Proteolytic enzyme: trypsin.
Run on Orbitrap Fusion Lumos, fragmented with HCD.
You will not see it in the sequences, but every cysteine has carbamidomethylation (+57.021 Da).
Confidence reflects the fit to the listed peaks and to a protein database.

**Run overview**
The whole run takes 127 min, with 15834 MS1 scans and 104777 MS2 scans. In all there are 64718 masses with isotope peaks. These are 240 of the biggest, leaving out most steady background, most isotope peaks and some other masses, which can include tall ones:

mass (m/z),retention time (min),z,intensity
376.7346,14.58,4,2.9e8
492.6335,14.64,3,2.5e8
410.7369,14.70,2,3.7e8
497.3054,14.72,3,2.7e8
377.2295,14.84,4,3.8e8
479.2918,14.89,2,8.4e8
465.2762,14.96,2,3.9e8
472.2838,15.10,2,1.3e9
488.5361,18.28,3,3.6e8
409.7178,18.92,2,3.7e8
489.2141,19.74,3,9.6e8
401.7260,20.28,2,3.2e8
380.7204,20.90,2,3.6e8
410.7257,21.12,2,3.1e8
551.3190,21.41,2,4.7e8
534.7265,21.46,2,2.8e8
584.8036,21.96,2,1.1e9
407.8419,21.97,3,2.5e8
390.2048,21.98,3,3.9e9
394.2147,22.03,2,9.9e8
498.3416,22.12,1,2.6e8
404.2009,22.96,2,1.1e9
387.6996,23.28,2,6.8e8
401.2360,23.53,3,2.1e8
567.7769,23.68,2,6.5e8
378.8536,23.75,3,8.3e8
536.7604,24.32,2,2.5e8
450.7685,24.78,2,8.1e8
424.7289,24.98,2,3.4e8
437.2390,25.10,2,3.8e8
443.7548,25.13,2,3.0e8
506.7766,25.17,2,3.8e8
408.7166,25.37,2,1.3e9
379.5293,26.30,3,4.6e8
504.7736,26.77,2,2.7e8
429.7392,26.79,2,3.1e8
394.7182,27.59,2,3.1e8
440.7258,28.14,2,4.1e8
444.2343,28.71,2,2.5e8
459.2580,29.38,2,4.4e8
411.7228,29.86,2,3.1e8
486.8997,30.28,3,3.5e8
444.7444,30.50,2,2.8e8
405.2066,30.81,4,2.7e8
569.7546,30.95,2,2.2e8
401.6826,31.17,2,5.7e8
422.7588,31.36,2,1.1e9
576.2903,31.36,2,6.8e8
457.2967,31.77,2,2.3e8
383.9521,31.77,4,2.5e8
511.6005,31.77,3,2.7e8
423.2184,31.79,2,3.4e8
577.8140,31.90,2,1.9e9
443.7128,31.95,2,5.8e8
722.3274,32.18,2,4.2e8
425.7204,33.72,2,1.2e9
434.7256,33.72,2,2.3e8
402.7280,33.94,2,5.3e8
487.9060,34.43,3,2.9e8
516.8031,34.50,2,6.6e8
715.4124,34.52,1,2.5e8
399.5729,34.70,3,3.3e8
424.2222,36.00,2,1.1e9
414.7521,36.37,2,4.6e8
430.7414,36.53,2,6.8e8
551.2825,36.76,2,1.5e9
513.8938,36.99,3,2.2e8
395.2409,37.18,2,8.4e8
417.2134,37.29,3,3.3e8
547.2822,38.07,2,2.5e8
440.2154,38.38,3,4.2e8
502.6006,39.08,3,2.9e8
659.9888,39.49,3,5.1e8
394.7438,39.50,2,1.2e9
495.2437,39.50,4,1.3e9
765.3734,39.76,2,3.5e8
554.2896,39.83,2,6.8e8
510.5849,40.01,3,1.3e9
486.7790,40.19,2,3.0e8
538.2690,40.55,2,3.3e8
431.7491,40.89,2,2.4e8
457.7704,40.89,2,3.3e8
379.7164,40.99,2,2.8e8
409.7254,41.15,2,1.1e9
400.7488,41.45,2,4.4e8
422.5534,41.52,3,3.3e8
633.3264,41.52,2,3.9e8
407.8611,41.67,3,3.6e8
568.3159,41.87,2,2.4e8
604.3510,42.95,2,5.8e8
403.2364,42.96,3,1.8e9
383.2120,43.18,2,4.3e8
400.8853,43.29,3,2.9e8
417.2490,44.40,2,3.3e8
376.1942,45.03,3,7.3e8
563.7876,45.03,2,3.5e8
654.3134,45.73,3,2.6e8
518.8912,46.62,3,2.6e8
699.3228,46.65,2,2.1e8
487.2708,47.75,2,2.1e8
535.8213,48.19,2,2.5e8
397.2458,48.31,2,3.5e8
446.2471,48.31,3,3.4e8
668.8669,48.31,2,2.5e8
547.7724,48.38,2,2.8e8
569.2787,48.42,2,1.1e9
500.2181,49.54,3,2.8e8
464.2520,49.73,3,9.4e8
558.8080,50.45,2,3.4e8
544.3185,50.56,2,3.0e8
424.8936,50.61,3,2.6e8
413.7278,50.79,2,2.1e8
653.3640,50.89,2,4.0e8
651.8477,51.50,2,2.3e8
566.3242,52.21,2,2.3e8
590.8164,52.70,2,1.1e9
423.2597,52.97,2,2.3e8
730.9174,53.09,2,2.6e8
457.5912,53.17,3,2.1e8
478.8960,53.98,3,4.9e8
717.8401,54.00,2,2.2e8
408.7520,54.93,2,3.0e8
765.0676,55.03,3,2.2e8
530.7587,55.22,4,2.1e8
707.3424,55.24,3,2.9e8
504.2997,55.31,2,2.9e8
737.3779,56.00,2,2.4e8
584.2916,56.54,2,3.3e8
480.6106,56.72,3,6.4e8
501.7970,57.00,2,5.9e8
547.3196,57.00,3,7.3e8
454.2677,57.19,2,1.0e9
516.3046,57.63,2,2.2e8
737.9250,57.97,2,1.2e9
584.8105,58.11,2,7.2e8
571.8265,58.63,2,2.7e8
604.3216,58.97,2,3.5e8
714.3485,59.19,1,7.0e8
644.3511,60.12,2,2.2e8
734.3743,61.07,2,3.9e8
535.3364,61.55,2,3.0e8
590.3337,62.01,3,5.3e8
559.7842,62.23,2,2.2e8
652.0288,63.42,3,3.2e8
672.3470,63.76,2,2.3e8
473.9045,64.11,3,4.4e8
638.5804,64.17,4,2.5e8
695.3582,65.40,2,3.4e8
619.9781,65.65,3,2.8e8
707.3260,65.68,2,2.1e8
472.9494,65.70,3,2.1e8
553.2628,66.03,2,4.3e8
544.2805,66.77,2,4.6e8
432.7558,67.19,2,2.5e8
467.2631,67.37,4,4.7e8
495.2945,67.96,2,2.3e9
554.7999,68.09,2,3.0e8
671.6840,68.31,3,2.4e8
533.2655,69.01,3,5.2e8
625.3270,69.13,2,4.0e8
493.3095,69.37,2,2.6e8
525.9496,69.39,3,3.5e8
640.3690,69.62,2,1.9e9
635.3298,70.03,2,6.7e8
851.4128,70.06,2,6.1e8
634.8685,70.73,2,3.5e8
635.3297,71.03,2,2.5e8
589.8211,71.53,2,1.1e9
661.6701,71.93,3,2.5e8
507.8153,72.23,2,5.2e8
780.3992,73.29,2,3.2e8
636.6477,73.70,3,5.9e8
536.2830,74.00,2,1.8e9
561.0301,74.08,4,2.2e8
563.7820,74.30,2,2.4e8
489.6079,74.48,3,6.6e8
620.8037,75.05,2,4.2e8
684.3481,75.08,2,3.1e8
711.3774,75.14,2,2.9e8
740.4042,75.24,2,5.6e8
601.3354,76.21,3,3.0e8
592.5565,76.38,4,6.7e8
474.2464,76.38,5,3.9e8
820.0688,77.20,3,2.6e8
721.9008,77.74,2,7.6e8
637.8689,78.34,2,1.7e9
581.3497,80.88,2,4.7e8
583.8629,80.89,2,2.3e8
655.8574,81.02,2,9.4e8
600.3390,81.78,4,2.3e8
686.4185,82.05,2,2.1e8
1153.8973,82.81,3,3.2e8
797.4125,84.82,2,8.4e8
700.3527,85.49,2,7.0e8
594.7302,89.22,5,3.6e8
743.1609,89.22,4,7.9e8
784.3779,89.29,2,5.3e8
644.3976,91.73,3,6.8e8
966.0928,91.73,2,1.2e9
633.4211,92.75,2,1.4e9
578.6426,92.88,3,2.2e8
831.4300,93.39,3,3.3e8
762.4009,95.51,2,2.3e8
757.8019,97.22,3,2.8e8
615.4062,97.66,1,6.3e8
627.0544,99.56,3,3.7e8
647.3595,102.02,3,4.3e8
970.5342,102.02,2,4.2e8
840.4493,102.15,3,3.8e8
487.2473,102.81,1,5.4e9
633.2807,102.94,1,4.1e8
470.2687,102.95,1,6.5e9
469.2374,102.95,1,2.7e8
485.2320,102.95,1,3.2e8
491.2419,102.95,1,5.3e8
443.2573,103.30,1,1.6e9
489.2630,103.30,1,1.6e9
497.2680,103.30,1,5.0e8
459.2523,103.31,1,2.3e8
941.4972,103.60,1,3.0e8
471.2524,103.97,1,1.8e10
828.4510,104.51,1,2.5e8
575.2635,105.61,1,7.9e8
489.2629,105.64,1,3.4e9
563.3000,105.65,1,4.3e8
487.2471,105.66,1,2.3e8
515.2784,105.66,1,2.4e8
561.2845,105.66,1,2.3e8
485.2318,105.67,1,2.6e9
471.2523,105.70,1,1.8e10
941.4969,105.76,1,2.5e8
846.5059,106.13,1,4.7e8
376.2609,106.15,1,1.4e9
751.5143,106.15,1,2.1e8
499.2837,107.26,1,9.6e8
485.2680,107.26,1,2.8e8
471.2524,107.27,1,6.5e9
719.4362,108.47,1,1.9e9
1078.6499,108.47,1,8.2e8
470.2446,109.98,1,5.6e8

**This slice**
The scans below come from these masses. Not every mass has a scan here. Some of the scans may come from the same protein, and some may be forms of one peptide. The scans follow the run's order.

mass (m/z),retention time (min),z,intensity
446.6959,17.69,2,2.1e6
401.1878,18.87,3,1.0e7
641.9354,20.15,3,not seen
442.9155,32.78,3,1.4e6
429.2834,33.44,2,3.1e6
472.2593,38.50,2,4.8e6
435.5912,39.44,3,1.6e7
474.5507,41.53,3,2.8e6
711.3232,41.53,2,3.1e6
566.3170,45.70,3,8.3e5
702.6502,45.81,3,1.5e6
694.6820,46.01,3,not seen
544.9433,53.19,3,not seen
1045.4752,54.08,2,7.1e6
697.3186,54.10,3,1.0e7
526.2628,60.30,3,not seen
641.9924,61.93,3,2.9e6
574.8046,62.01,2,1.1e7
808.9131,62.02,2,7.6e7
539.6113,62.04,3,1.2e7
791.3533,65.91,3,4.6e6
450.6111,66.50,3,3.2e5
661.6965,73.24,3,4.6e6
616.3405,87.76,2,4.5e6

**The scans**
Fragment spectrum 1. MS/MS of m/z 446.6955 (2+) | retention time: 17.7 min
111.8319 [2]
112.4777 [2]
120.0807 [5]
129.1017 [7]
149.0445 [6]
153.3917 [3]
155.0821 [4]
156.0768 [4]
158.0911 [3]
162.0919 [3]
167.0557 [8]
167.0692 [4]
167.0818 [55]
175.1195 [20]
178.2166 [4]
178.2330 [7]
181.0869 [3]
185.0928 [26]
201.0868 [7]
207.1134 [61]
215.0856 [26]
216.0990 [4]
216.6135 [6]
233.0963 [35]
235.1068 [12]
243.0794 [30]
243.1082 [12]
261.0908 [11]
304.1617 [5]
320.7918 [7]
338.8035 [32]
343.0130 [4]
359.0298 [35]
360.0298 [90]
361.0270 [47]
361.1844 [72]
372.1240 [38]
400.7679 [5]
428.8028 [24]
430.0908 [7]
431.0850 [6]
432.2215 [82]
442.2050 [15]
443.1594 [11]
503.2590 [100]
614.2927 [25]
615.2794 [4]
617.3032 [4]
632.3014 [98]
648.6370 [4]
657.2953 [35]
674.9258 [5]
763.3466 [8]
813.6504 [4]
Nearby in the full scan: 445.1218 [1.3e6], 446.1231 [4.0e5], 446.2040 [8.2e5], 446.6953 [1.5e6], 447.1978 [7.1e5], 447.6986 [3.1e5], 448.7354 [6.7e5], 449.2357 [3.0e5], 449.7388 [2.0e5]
Explained peaks: 175.12 y1 | 304.16 y2 | 361.18 y3 | 432.22 y4 | 216.61 y4++ | 503.26 y5 | 632.30 y6 | 763.35 y7 | 261.09 b2 | 158.09 y1-NH3 | 614.29 y6-H2O | 615.28 y6-NH3 | 243.08 b2-H2O | 372.12 b3-H2O | 443.16 b4-H2O | 233.10 a2 | 201.09 int. EA
Possible identities:
* EMEAAGER (prob. 99%)

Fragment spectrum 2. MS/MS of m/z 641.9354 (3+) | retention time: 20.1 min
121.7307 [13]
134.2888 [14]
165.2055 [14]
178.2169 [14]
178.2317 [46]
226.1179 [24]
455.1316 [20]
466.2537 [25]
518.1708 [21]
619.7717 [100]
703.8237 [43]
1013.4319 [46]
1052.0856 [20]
Explained peaks: 466.25 y4 | 1013.43 y10 | 619.77 y12++ | 703.82 y14++ | 518.17 b4
Possible identities:
* ECNNPAPQN(deam)GGASCPGHR (prob. 55%)

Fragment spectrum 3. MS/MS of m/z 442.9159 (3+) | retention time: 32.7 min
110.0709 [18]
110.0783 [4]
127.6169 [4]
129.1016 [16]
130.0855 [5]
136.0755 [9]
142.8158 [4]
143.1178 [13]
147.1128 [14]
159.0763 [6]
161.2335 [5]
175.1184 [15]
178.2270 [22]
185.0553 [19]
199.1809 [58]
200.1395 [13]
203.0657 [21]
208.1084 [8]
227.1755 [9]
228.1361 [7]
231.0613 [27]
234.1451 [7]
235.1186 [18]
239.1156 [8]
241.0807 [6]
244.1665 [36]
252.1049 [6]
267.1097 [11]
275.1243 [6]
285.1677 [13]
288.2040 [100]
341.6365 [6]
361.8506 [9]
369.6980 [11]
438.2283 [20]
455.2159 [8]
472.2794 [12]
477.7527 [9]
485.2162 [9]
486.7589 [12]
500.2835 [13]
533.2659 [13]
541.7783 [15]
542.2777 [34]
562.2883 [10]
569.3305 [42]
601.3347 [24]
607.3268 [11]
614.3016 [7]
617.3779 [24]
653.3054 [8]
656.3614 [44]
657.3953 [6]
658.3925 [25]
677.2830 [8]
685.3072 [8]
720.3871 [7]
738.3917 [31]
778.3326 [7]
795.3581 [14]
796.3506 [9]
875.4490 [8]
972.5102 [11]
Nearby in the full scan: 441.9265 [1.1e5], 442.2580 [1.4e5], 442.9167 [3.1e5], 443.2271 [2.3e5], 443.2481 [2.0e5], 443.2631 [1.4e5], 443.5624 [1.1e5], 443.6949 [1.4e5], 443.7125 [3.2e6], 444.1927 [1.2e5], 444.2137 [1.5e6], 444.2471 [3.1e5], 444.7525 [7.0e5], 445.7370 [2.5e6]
Explained peaks: 175.12 y1 | 288.20 y2 | 500.28 y4 | 601.33 y5 | 738.39 y6 | 369.70 y6++ | 875.45 y7 | 438.23 y7++ | 972.51 y8 | 486.76 y8++ | 607.33 y10++ | 227.18 b2 | 720.39 y6-H2O | 477.75 y8-H2O++ | 541.78 y9-H2O++ | 199.18 a2 | 235.12 int. PH | 239.12 int. HT | 275.12 int. HH | 685.31 int. PHHTPD | 110.07 immonium H
Possible identities:
* LIQPHHTPDLR (prob. 99%)

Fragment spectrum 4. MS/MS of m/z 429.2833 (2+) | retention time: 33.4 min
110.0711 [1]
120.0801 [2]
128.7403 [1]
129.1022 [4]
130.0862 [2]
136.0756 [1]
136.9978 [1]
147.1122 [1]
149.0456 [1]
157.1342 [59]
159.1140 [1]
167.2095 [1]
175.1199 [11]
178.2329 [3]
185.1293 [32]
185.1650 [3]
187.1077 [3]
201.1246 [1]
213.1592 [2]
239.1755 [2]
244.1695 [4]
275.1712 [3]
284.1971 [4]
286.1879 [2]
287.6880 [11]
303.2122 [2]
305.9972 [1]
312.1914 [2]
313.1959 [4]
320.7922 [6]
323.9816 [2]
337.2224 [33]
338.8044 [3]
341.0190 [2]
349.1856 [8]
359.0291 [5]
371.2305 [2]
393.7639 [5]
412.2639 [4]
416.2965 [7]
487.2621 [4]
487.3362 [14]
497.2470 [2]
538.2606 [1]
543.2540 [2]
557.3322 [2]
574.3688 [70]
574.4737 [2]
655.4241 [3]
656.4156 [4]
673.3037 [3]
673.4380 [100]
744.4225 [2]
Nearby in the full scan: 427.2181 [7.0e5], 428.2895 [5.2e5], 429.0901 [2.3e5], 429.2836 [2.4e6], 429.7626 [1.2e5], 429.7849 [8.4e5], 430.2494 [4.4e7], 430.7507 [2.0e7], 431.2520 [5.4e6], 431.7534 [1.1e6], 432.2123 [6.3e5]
Explained peaks: 175.12 y1 | 303.21 y2 | 416.30 y3 | 487.34 y4 | 244.17 y4++ | 574.37 y5 | 287.69 y5++ | 673.44 y6 | 337.22 y6++ | 393.76 y7++ | 185.13 b2 | 284.20 b3 | 371.23 b4 | 286.19 y2-NH3 | 655.42 y6-H2O | 656.42 y6-NH3 | 157.13 a2 | 159.11 int. VS-CO | 185.17 int. IV-CO | 187.11 int. VS | 213.16 int. IV
Possible identities:
* AIVSALKR (prob. 99%)

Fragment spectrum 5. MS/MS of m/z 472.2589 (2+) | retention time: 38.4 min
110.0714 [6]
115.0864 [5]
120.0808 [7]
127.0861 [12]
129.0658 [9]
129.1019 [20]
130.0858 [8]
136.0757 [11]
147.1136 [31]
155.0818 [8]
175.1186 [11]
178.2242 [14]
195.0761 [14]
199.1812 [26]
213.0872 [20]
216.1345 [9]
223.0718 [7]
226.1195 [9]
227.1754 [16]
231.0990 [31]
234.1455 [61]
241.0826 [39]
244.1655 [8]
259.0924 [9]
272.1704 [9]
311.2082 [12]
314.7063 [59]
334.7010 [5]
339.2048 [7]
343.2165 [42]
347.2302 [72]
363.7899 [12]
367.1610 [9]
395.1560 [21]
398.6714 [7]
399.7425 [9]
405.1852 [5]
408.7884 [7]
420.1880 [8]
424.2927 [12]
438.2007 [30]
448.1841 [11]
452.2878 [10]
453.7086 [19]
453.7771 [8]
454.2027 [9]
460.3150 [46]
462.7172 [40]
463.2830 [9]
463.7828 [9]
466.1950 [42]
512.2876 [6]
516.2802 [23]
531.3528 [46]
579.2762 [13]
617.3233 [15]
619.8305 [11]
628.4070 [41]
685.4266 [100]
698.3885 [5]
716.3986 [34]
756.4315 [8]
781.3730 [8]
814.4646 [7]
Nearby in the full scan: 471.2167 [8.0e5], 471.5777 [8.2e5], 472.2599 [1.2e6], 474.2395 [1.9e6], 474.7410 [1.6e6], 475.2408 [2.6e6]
Explained peaks: 147.11 y1 | 234.15 y2 | 347.23 y3 | 460.32 y4 | 531.35 y5 | 628.41 y6 | 314.71 y6++ | 685.43 y7 | 343.22 y7++ | 814.46 y8 | 259.09 b2 | 129.10 y1-H2O | 130.09 y1-NH3 | 216.13 y2-H2O | 334.70 y7-NH3++ | 241.08 b2-H2O | 395.16 b4-H2O | 466.20 b5-H2O | 579.28 b6-H2O | 231.10 a2 | 127.09 int. GP-CO | 155.08 int. GP | 199.18 int. LI-CO | 226.12 int. GPA | 227.18 int. LI | 339.20 int. GPAL
Possible identities:
* EEGPALISK (prob. 99%)

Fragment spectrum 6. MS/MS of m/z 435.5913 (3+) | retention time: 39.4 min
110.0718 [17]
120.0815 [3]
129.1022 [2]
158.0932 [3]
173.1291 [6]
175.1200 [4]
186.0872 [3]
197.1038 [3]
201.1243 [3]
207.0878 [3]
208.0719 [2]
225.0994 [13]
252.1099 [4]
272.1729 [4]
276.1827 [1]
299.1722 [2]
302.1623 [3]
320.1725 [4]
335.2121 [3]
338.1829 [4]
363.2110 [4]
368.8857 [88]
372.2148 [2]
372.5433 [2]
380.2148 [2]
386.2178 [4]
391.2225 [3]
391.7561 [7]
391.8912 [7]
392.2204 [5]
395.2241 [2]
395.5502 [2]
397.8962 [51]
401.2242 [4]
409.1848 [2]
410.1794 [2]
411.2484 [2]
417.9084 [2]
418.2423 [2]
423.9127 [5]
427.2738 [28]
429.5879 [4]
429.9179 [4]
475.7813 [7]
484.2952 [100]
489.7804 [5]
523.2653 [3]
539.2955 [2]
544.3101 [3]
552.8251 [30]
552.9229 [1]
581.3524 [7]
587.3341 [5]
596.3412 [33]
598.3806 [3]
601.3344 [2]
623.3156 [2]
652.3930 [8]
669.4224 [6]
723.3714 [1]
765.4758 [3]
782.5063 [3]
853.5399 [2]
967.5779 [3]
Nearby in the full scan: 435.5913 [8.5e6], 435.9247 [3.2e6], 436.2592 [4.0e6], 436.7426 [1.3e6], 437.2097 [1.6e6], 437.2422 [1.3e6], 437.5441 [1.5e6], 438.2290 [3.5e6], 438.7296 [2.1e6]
Explained peaks: 175.12 y1 | 272.17 y2 | 598.38 y5 | 669.42 y6 | 335.21 y6++ | 782.51 y7 | 391.76 y7++ | 853.54 y8 | 427.27 y8++ | 967.58 y9 | 484.30 y9++ | 552.83 y10++ | 368.89 y10+++ | 596.34 y11++ | 397.90 y11+++ | 201.12 b2 | 338.18 b3 | 523.27 b5 | 158.09 y1-NH3 | 411.25 y3-NH3 | 581.35 y5-NH3 | 652.39 y6-NH3 | 765.48 y7-NH3 | 475.78 y9-NH3++ | 544.31 y10-NH3++ | 587.33 y11-H2O++ | 320.17 b3-H2O | 173.13 a2 | 429.59 precursor-H2O+++ | 429.92 precursor-NH3+++ | 186.09 int. NA | 197.10 int. SH-CO | 207.09 int. SH-H2O | 225.10 int. SH | 252.11 int. HN | 299.17 int. NAL | 410.18 int. SHNA | 110.07 immonium H
Possible identities:
* LSHNALAGLRPR (prob. 99%)

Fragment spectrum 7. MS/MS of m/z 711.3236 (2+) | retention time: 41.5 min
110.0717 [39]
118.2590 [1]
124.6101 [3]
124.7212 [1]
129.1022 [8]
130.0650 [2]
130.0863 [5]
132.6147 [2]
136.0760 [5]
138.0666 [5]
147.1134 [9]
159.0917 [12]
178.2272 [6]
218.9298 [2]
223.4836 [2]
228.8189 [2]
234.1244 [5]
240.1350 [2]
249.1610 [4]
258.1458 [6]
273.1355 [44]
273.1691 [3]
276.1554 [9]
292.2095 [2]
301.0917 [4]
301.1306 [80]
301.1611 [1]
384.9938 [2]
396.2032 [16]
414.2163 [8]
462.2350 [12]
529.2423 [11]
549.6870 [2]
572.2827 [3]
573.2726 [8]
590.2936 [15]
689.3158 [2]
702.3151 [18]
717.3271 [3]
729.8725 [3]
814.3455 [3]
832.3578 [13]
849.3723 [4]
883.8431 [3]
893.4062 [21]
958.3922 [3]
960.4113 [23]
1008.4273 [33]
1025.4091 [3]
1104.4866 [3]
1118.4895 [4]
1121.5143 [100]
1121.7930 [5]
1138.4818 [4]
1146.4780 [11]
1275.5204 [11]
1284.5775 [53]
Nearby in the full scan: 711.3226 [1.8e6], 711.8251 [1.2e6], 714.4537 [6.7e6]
Explained peaks: 147.11 y1 | 276.16 y2 | 462.24 y3 | 590.29 y4 | 893.41 y7 | 1008.43 y8 | 1121.51 y9 | 1284.58 y10 | 301.13 b2 | 414.22 b3 | 529.24 b4 | 717.33 b6 | 832.36 b7 | 960.41 b8 | 1146.48 b9 | 1275.52 b10 | 129.10 y1-H2O | 130.09 y1-NH3 | 258.15 y2-H2O | 572.28 y4-H2O | 573.27 y4-NH3 | 1104.49 y9-NH3 | 396.20 b3-H2O | 814.35 b7-H2O | 273.14 a2 | 1118.49 a9 | 702.32 precursor-H2O++ | 110.07 immonium H | 136.08 immonium Y | 159.09 immonium W
Possible identities:
* HYLDSTDQWEK (prob. 99%)

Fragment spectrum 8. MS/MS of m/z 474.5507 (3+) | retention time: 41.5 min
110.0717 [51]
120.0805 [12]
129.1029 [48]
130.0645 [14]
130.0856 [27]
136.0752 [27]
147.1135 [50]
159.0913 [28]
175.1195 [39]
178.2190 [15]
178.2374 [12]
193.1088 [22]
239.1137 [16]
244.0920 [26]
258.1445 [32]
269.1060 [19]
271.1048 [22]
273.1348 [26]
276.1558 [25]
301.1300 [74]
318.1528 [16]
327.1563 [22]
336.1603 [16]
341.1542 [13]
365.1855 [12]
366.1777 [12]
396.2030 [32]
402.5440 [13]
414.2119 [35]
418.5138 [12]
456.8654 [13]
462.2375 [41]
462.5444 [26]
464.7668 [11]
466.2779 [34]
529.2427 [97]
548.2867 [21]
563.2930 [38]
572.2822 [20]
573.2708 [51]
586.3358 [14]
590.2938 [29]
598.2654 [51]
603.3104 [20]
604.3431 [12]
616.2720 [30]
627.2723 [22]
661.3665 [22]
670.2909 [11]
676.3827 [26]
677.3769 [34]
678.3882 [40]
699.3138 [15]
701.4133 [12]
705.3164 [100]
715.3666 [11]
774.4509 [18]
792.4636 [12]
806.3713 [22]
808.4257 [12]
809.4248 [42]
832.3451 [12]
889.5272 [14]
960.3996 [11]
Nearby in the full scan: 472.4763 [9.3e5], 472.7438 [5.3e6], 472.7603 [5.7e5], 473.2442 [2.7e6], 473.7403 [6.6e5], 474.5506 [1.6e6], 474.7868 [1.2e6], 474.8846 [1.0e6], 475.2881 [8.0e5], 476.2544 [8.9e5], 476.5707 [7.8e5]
Same neutral mass as scan 7, at another charge and at about the same time. The peaks in common include scan 7's b3, b4, b7, b8, y1, y2, y3 and y4.
Explained peaks: 147.11 y1 | 276.16 y2 | 462.24 y3 | 590.29 y4 | 705.32 y5 | 806.37 y6 | 301.13 b2 | 414.21 b3 | 529.24 b4 | 616.27 b5 | 832.35 b7 | 960.40 b8 | 129.10 y1-H2O | 130.09 y1-NH3 | 258.14 y2-H2O | 572.28 y4-H2O | 573.27 y4-NH3 | 396.20 b3-H2O | 598.27 b5-H2O | 699.31 b6-H2O | 273.13 a2 | 244.09 int. DQ | 110.07 immonium H | 136.08 immonium Y | 159.09 immonium W
Possible identities:
* HYLDSTDQWEK (prob. 99%)

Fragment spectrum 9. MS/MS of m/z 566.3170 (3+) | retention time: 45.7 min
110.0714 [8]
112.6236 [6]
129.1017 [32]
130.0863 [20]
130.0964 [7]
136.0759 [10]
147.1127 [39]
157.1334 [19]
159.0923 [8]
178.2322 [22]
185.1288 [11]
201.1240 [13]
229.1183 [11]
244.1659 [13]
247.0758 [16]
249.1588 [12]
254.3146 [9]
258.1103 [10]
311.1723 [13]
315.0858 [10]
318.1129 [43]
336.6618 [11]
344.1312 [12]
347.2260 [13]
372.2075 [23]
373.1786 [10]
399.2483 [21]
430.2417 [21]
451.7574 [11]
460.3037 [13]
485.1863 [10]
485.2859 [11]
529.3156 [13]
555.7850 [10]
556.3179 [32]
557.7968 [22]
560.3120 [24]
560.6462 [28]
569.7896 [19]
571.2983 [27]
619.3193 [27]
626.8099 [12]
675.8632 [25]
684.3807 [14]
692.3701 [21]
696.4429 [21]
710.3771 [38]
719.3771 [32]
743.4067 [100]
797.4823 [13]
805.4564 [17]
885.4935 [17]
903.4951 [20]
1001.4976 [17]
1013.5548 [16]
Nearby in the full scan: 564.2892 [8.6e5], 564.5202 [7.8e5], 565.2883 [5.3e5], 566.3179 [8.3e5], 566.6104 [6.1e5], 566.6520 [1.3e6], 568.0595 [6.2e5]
Explained peaks: 147.11 y1 | 347.23 y3 | 696.44 y6 | 797.48 y7 | 399.25 y7++ | 1013.55 y9 | 485.29 b5 | 556.32 b6 | 684.38 b7 | 1001.50 b10 | 569.79 b11++ | 619.32 b12++ | 675.86 b13++ | 719.38 b14++ | 129.10 y1-H2O | 130.09 y1-NH3 | 710.38 b14-H2O++ | 560.31 precursor-H2O+++ | 560.65 precursor-NH3+++ | 110.07 immonium H
Possible identities:
* ARGSIAQSETHVLSIK (prob. 99%)

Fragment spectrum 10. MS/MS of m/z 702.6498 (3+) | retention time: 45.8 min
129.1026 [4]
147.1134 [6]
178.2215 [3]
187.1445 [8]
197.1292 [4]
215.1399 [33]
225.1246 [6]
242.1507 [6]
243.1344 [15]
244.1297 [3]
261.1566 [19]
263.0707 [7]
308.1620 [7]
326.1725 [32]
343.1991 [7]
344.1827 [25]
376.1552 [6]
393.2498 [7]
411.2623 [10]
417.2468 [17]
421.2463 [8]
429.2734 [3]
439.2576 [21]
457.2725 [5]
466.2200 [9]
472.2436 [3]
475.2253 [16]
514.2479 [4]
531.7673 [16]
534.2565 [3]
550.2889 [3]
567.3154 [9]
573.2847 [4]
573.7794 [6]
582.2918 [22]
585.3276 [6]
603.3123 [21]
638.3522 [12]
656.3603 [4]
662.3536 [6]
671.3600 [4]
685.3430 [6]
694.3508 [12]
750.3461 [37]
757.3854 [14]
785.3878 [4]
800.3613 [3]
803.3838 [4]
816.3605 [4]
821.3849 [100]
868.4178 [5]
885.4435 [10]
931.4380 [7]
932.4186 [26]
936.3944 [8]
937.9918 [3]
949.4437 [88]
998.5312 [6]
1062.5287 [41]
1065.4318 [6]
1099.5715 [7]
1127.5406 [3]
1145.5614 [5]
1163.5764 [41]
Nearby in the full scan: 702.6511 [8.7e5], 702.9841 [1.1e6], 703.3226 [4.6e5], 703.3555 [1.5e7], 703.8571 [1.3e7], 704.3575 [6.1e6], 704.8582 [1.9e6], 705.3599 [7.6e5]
Explained peaks: 147.11 y1 | 534.26 y5 | 936.39 y9 | 1065.43 y10 | 816.36 y16++ | 263.07 b2 | 376.16 b3 | 475.23 b4 | 800.36 b8 | 129.10 y1-H2O | 1163.58 b12-CH4SO
Possible identities:
* DM(ox)IVGPGNLQEGESEGDSQK (prob. 85%)

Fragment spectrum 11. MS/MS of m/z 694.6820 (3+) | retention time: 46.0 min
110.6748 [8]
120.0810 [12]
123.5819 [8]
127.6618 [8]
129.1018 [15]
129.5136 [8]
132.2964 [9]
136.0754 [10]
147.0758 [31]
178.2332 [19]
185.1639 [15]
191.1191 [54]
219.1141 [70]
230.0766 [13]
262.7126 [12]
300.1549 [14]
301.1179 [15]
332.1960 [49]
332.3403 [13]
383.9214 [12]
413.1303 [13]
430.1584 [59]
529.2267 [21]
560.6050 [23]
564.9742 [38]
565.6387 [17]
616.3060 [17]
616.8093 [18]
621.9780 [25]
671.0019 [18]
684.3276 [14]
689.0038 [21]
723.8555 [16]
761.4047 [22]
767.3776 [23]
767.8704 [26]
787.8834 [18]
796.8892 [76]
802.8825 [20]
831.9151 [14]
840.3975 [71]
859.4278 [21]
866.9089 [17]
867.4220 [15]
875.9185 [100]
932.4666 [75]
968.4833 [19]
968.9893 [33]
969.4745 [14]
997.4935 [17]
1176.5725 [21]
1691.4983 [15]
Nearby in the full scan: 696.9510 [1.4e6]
Explained peaks: 147.08 y1 | 796.89 y14++ | 840.40 y15++ | 932.47 y17++ | 621.98 y17+++ | 671.00 y18+++ | 219.11 b2 | 332.20 b3 | 875.92 b16++ | 968.48 b18++ | 787.88 y14-H2O++ | 997.49 y18-NH3++ | 723.86 b13-H2O++ | 866.91 b16-H2O++ | 867.42 b16-NH3++ | 191.12 a2 | 689.00 precursor-NH3+++ | 230.08 int. GN(deam)G | 120.08 immonium F | 968.99 b18++ isotope
Possible identities:
* AFLASPEHMNRPINGN(deam)GKQ (prob. 65%)
* AFLASPEHMNRPIN(deam)GNGKQ (prob. 10%)

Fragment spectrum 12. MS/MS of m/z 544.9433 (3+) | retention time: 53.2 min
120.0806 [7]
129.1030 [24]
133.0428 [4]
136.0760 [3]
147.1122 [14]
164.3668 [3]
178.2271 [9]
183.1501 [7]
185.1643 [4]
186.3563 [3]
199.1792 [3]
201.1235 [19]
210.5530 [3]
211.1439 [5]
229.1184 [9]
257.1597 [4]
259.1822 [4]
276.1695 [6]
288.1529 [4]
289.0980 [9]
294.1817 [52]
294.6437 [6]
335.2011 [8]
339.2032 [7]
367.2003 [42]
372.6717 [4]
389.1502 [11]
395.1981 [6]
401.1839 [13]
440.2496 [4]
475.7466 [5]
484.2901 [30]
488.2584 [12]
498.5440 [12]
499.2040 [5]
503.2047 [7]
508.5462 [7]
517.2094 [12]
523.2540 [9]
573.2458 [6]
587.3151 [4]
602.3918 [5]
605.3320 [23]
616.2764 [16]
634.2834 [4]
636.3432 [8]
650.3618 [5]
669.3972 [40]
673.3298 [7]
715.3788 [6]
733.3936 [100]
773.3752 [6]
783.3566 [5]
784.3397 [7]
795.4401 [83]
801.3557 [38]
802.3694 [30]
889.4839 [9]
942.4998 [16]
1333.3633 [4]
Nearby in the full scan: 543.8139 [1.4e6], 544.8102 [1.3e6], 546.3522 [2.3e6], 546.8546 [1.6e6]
Explained peaks: 147.11 y1 | 395.20 y3 | 523.25 y4 | 636.34 y5 | 733.39 y6 | 367.20 y6++ | 889.48 y8 | 229.12 b2 | 389.15 b3 | 517.21 b4 | 616.28 b5 | 801.36 b7 | 129.10 y1-H2O | 669.40 y6-CH4SO | 715.38 y6-H2O | 335.20 y6-CH4SO++ | 499.20 b4-H2O | 783.36 b7-H2O | 784.34 b7-NH3 | 201.12 a2 | 339.20 int. PLQ | 440.25 int. PLQT | 133.04 immonium C(cam)
Possible identities:
* DLCQVQGVPLQTM(ox)K (prob. 99%)

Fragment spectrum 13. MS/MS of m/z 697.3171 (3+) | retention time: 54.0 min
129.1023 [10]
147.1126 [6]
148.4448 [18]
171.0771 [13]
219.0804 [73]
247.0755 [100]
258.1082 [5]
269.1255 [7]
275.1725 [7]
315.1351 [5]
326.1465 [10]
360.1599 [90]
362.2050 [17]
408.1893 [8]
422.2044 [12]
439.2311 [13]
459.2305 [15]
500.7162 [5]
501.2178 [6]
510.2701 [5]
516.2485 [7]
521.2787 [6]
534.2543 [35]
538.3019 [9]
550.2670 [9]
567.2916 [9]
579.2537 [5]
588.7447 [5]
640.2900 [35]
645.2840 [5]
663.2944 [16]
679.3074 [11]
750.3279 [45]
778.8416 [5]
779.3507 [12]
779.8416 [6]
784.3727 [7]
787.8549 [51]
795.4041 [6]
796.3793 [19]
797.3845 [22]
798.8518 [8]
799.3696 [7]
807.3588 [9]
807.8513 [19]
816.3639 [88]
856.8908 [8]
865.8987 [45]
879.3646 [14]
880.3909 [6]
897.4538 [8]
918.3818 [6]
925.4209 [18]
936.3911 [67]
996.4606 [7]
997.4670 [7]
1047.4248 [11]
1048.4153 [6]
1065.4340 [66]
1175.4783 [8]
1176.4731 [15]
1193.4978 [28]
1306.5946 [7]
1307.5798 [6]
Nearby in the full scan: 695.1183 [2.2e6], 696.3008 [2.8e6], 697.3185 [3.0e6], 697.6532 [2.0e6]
Relative to scan 10, this peptide measures about 16.00 Da lighter. The peaks in common include scan 10's y1, y5, y9, y10 and y16++. Shifted by that mass: that scan's b2 to 247.08, b3 to 360.16, b4 to 459.23, b8 to 784.37.
Explained peaks: 147.11 y1 | 275.17 y2 | 362.21 y3 | 534.25 y5 | 663.29 y6 | 750.33 y7 | 879.36 y8 | 936.39 y9 | 1065.43 y10 | 1193.50 y11 | 1306.59 y12 | 787.85 y15++ | 816.36 y16++ | 865.90 y17++ | 247.08 b2 | 360.16 b3 | 459.23 b4 | 516.25 b5 | 784.37 b8 | 897.45 b9 | 129.10 y1-H2O | 645.28 y6-H2O | 918.38 y9-H2O | 1047.42 y10-H2O | 1048.42 y10-NH3 | 1175.48 y11-H2O | 1176.47 y11-NH3 | 588.74 y11-NH3++ | 778.84 y15-H2O++ | 779.35 y15-NH3++ | 807.36 y16-H2O++ | 807.85 y16-NH3++ | 856.89 y17-H2O++ | 219.08 a2 | 258.11 int. QE | 269.13 int. PGN | 326.15 int. GPGN | 510.27 int. PGNLQ
Possible identities:
* DMIVGPGNLQEGESEGDSQK (prob. 99%)

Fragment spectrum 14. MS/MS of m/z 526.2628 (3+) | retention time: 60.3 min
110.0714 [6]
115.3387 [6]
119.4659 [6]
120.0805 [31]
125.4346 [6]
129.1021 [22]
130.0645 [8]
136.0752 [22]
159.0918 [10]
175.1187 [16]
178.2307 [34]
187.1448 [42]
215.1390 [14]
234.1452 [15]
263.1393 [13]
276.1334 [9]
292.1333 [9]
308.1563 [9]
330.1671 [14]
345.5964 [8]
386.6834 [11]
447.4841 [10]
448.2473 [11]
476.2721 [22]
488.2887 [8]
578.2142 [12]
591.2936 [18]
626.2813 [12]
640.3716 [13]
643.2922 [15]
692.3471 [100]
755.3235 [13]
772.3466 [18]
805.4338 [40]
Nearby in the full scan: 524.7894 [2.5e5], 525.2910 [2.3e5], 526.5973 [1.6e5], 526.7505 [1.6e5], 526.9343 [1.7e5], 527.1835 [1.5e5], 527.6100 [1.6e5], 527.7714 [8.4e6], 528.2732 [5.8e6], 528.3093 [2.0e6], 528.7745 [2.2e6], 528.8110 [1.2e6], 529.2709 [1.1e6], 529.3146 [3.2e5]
Explained peaks: 234.15 y2 | 476.27 y4 | 591.29 y5 | 692.35 y6 | 805.43 y7 | 215.14 b2 | 330.17 b3 | 772.35 b7 | 129.10 y1-H2O | 626.28 b6-NH3 | 755.32 b7-NH3 | 187.14 a2
Possible identities:
* TLDANQEITDLESK (prob. 99%)

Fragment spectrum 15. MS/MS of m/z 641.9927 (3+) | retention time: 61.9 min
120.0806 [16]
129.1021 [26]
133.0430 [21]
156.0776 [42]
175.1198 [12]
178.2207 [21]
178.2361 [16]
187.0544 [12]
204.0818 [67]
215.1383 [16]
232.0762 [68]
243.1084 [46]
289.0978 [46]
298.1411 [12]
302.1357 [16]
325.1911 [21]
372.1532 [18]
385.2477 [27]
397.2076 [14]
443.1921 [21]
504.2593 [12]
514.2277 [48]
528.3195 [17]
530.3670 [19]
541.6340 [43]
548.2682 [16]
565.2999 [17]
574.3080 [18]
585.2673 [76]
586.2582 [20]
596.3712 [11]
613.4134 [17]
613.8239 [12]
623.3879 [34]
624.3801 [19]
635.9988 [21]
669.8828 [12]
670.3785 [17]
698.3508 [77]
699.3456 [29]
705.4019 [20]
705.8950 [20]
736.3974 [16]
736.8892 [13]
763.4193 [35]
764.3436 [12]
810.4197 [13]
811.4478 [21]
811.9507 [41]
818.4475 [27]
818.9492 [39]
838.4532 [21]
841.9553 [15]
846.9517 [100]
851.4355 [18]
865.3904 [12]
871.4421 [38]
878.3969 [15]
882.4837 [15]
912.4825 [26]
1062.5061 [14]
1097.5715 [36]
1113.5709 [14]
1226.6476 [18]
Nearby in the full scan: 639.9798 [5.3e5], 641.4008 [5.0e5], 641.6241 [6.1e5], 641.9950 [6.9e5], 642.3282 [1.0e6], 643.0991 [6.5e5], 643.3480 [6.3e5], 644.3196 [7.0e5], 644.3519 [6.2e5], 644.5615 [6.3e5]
Explained peaks: 156.08 y1 | 243.11 y2 | 372.15 y3 | 443.19 y4 | 514.23 y5 | 585.27 y6 | 698.35 y7 | 811.45 y8 | 912.48 y9 | 1097.57 y11 | 669.88 y13++ | 705.40 y14++ | 818.45 y16++ | 846.95 y17++ | 882.48 y18++ | 232.08 b2 | 289.10 b3 | 613.82 b12++ | 838.45 y17-NH3++ | 548.27 b11-H2O++ | 133.04 a1 | 204.08 a2 | 636.00 precursor-H2O+++ | 215.14 int. TL | 298.14 int. PEA | 670.38 y13++ isotope | 818.95 y16++ isotope
Possible identities:
* CAGPEALKGQTLLAAAESH (prob. 99%)

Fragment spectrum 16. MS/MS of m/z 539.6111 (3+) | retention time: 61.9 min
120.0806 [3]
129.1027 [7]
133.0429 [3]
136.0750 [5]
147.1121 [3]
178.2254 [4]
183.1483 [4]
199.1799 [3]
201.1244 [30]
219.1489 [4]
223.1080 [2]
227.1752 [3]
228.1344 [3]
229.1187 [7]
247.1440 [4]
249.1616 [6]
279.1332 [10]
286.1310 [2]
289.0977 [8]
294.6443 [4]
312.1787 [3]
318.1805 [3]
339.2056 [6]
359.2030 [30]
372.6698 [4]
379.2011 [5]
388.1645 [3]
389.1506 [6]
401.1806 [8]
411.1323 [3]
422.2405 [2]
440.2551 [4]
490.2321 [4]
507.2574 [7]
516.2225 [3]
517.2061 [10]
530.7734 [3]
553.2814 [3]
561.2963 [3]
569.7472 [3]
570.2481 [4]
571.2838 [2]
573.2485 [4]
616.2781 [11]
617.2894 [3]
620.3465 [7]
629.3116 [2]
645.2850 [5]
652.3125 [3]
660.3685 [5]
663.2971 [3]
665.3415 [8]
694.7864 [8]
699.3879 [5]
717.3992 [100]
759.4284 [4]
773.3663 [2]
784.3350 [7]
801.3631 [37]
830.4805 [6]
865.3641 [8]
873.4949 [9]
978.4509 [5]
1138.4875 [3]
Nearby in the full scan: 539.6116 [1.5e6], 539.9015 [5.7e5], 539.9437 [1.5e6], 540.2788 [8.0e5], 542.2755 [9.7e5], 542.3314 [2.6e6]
Against scan 12, the neutral mass is about 16.00 Da lighter. Shared peaks include that scan's b2, b3, b4, b5, b7 and y1. Shifted by that mass, divided by the ion's charge: scan 12's y3 to 379.20, y4 to 507.26, y5 to 620.35, y6 to 717.40, y6++ to 359.20.
Explained peaks: 147.11 y1 | 379.20 y3 | 507.26 y4 | 620.35 y5 | 717.40 y6 | 359.20 y6++ | 873.49 y8 | 229.12 b2 | 389.15 b3 | 517.21 b4 | 616.28 b5 | 801.36 b7 | 129.10 y1-H2O | 490.23 y4-NH3 | 699.39 y6-H2O | 784.34 b7-NH3 | 201.12 a2 | 773.37 a7 | 228.13 int. QV | 289.10 int. CQ | 339.21 int. PLQ | 388.16 int. CQV | 440.26 int. PLQT | 516.22 int. CQVQ | 133.04 immonium C(cam)
Possible identities:
* DLCQVQGVPLQTMK (prob. 99%)

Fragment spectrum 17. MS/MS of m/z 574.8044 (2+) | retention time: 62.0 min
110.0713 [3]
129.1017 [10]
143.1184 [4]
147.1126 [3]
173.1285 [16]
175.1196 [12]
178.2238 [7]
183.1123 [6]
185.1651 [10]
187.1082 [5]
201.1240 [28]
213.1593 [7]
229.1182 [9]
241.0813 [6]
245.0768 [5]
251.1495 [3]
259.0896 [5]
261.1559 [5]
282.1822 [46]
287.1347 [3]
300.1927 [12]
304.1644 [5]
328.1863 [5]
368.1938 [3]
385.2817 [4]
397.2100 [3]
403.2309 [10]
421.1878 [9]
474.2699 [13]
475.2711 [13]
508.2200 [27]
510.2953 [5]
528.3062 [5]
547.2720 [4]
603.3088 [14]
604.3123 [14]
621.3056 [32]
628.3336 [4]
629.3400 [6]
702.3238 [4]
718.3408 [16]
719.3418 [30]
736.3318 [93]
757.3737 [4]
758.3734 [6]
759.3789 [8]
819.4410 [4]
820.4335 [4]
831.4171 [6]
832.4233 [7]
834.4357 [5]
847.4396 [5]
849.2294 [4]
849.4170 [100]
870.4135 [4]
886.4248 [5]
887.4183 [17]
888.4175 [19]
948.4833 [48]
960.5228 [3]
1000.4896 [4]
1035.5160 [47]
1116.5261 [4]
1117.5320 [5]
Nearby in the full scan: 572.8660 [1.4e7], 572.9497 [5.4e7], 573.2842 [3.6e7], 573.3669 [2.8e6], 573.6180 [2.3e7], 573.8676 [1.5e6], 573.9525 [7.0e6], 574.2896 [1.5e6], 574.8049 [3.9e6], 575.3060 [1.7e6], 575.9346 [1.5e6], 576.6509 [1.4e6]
Explained peaks: 147.11 y1 | 261.16 y2 | 421.19 y3 | 508.22 y4 | 621.31 y5 | 736.33 y6 | 849.42 y7 | 948.48 y8 | 1035.52 y9 | 201.12 b2 | 300.19 b3 | 528.31 b5 | 129.10 y1-H2O | 183.11 b2-H2O | 282.18 b3-H2O | 510.30 b5-H2O | 173.13 a2 | 185.17 int. VL-CO | 187.11 int. SV | 213.16 int. VL | 229.12 int. LD | 328.19 int. VLD
Possible identities:
* LSVLDLSCNK (prob. 99%)

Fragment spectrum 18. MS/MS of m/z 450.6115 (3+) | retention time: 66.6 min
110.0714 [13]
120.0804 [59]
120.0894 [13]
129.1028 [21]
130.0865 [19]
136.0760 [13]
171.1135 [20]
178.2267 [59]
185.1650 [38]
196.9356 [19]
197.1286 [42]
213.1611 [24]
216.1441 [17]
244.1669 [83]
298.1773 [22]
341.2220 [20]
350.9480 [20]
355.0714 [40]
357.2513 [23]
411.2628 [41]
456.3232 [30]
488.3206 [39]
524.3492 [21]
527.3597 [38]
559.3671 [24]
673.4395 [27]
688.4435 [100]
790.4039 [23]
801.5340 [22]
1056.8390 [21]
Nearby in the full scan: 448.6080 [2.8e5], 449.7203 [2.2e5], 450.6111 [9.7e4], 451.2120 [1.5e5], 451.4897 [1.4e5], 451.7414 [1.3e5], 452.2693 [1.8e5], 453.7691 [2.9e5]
Explained peaks: 244.17 y2 | 357.25 y3 | 456.32 y4 | 527.36 y5 | 298.18 b3 | 411.26 b4 | 524.35 b5 | 129.10 y1-H2O | 130.09 y1-NH3 | 171.11 a2 | 341.22 int. ILN
Possible identities:
* TPVILNGQAVLPK (prob. 99%)

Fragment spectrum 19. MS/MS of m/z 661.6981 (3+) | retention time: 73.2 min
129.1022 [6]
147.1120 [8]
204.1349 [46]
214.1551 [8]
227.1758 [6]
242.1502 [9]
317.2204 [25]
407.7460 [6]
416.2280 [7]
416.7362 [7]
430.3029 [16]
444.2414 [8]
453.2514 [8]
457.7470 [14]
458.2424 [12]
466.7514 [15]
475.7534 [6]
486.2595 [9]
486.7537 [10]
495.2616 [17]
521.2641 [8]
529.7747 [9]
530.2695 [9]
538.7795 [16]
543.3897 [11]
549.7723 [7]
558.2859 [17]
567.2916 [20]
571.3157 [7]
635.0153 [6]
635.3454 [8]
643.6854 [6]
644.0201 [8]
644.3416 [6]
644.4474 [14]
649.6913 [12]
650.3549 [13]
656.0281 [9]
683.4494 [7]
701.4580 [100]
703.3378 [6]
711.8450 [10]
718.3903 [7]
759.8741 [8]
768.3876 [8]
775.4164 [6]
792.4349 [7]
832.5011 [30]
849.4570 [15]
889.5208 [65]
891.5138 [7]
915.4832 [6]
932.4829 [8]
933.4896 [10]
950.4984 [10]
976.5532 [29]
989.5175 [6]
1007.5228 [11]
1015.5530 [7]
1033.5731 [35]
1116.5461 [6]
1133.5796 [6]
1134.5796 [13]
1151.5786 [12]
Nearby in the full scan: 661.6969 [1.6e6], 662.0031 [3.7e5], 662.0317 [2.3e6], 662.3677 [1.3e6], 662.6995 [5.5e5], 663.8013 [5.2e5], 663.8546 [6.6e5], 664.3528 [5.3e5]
Explained peaks: 147.11 y1 | 204.13 y2 | 317.22 y3 | 430.30 y4 | 543.39 y5 | 701.46 y7 | 832.50 y8 | 889.52 y9 | 976.55 y10 | 1033.57 y11 | 242.15 b2 | 792.43 b8 | 849.46 b9 | 950.50 b10 | 475.75 b10++ | 1007.52 b11 | 1151.58 b13 | 129.10 y1-H2O | 683.45 y7-H2O | 407.75 y8-H2O++ | 1015.55 y11-H2O | 644.34 y15-H2O++ | 718.39 b7-NH3 | 775.42 b8-NH3 | 416.23 b9-H2O++ | 932.48 b10-H2O | 933.49 b10-NH3 | 466.75 b10-H2O++ | 989.52 b11-H2O | 495.26 b11-H2O++ | 538.78 b12-H2O++ | 1133.58 b13-H2O | 567.29 b13-H2O++ | 711.85 b16-H2O++ | 768.39 b17-H2O++ | 214.16 a2 | 656.03 precursor-NH3+++ | 227.18 int. LL
Possible identities:
* QLVHSLGGGTGSGMGTLLLGK (prob. 99%)

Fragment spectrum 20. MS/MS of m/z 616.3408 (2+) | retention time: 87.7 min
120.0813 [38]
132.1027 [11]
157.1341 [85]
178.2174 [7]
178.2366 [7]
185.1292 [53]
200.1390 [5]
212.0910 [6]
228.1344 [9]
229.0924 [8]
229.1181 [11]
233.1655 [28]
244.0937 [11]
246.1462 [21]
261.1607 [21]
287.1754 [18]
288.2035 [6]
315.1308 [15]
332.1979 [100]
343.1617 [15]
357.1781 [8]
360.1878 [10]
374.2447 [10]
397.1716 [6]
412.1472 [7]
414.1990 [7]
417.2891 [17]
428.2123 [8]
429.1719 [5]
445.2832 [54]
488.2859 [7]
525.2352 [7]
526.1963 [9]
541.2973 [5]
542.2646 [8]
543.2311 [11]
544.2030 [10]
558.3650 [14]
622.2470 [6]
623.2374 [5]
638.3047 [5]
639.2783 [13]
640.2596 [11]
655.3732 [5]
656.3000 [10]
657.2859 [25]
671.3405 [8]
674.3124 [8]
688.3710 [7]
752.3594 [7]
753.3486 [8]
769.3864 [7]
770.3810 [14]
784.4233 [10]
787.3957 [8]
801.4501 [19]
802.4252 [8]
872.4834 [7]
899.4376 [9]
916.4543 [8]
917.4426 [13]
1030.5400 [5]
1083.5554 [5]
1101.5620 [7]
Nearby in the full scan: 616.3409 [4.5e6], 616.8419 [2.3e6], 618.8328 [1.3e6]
Explained peaks: 132.10 y1 | 246.15 y2 | 360.19 y3 | 674.31 y6 | 787.40 y7 | 185.13 b2 | 332.20 b3 | 445.28 b4 | 558.37 b5 | 801.45 b7 | 872.48 b8 | 228.13 y2-H2O | 229.12 y2-NH3 | 343.16 y3-NH3 | 414.20 y4-NH3 | 542.26 y5-H2O | 656.30 y6-H2O | 657.29 y6-NH3 | 769.39 y7-H2O | 770.38 y7-NH3 | 1030.54 y9-NH3 | 655.37 b6-NH3 | 784.42 b7-NH3 | 1083.56 b10-NH3 | 157.13 a2 | 417.29 a4 | 229.09 int. NN | 233.17 int. IF-CO | 244.09 int. NE | 261.16 int. IF | 315.13 int. NEA | 357.18 int. LNE | 374.24 int. IFI | 428.21 int. LNEA | 429.17 int. NEAN | 488.29 int. FILN | 120.08 immonium F
Possible identities:
* AIFILNEANNL (prob. 99%)

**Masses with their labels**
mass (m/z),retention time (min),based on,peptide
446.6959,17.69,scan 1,EMEAAGER
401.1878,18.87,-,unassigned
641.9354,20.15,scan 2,ECNNPAPQN(deam)GGASCPGHR (uncertain)
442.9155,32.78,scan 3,LIQPHHTPDLR
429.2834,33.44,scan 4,AIVSALKR
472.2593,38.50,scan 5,EEGPALISK
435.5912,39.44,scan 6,LSHNALAGLRPR
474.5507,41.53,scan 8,HYLDSTDQWEK
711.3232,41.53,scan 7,HYLDSTDQWEK
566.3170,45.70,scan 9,ARGSIAQSETHVLSIK
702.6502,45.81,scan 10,DM(ox)IVGPGNLQEGESEGDSQK
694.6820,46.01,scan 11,AFLASPEHMNRPINGN(deam)GKQ (uncertain)
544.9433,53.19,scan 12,DLCQVQGVPLQTM(ox)K
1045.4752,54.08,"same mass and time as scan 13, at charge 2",DMIVGPGNLQEGESEGDSQK
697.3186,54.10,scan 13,DMIVGPGNLQEGESEGDSQK
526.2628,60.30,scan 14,TLDANQEITDLESK
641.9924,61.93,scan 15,CAGPEALKGQTLLAAAESH
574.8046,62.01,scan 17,LSVLDLSCNK
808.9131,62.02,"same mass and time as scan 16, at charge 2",DLCQVQGVPLQTMK
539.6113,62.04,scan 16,DLCQVQGVPLQTMK
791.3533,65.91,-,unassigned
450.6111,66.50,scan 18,TPVILNGQAVLPK
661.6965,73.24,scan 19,QLVHSLGGGTGSGMGTLLLGK
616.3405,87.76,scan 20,AIFILNEANNL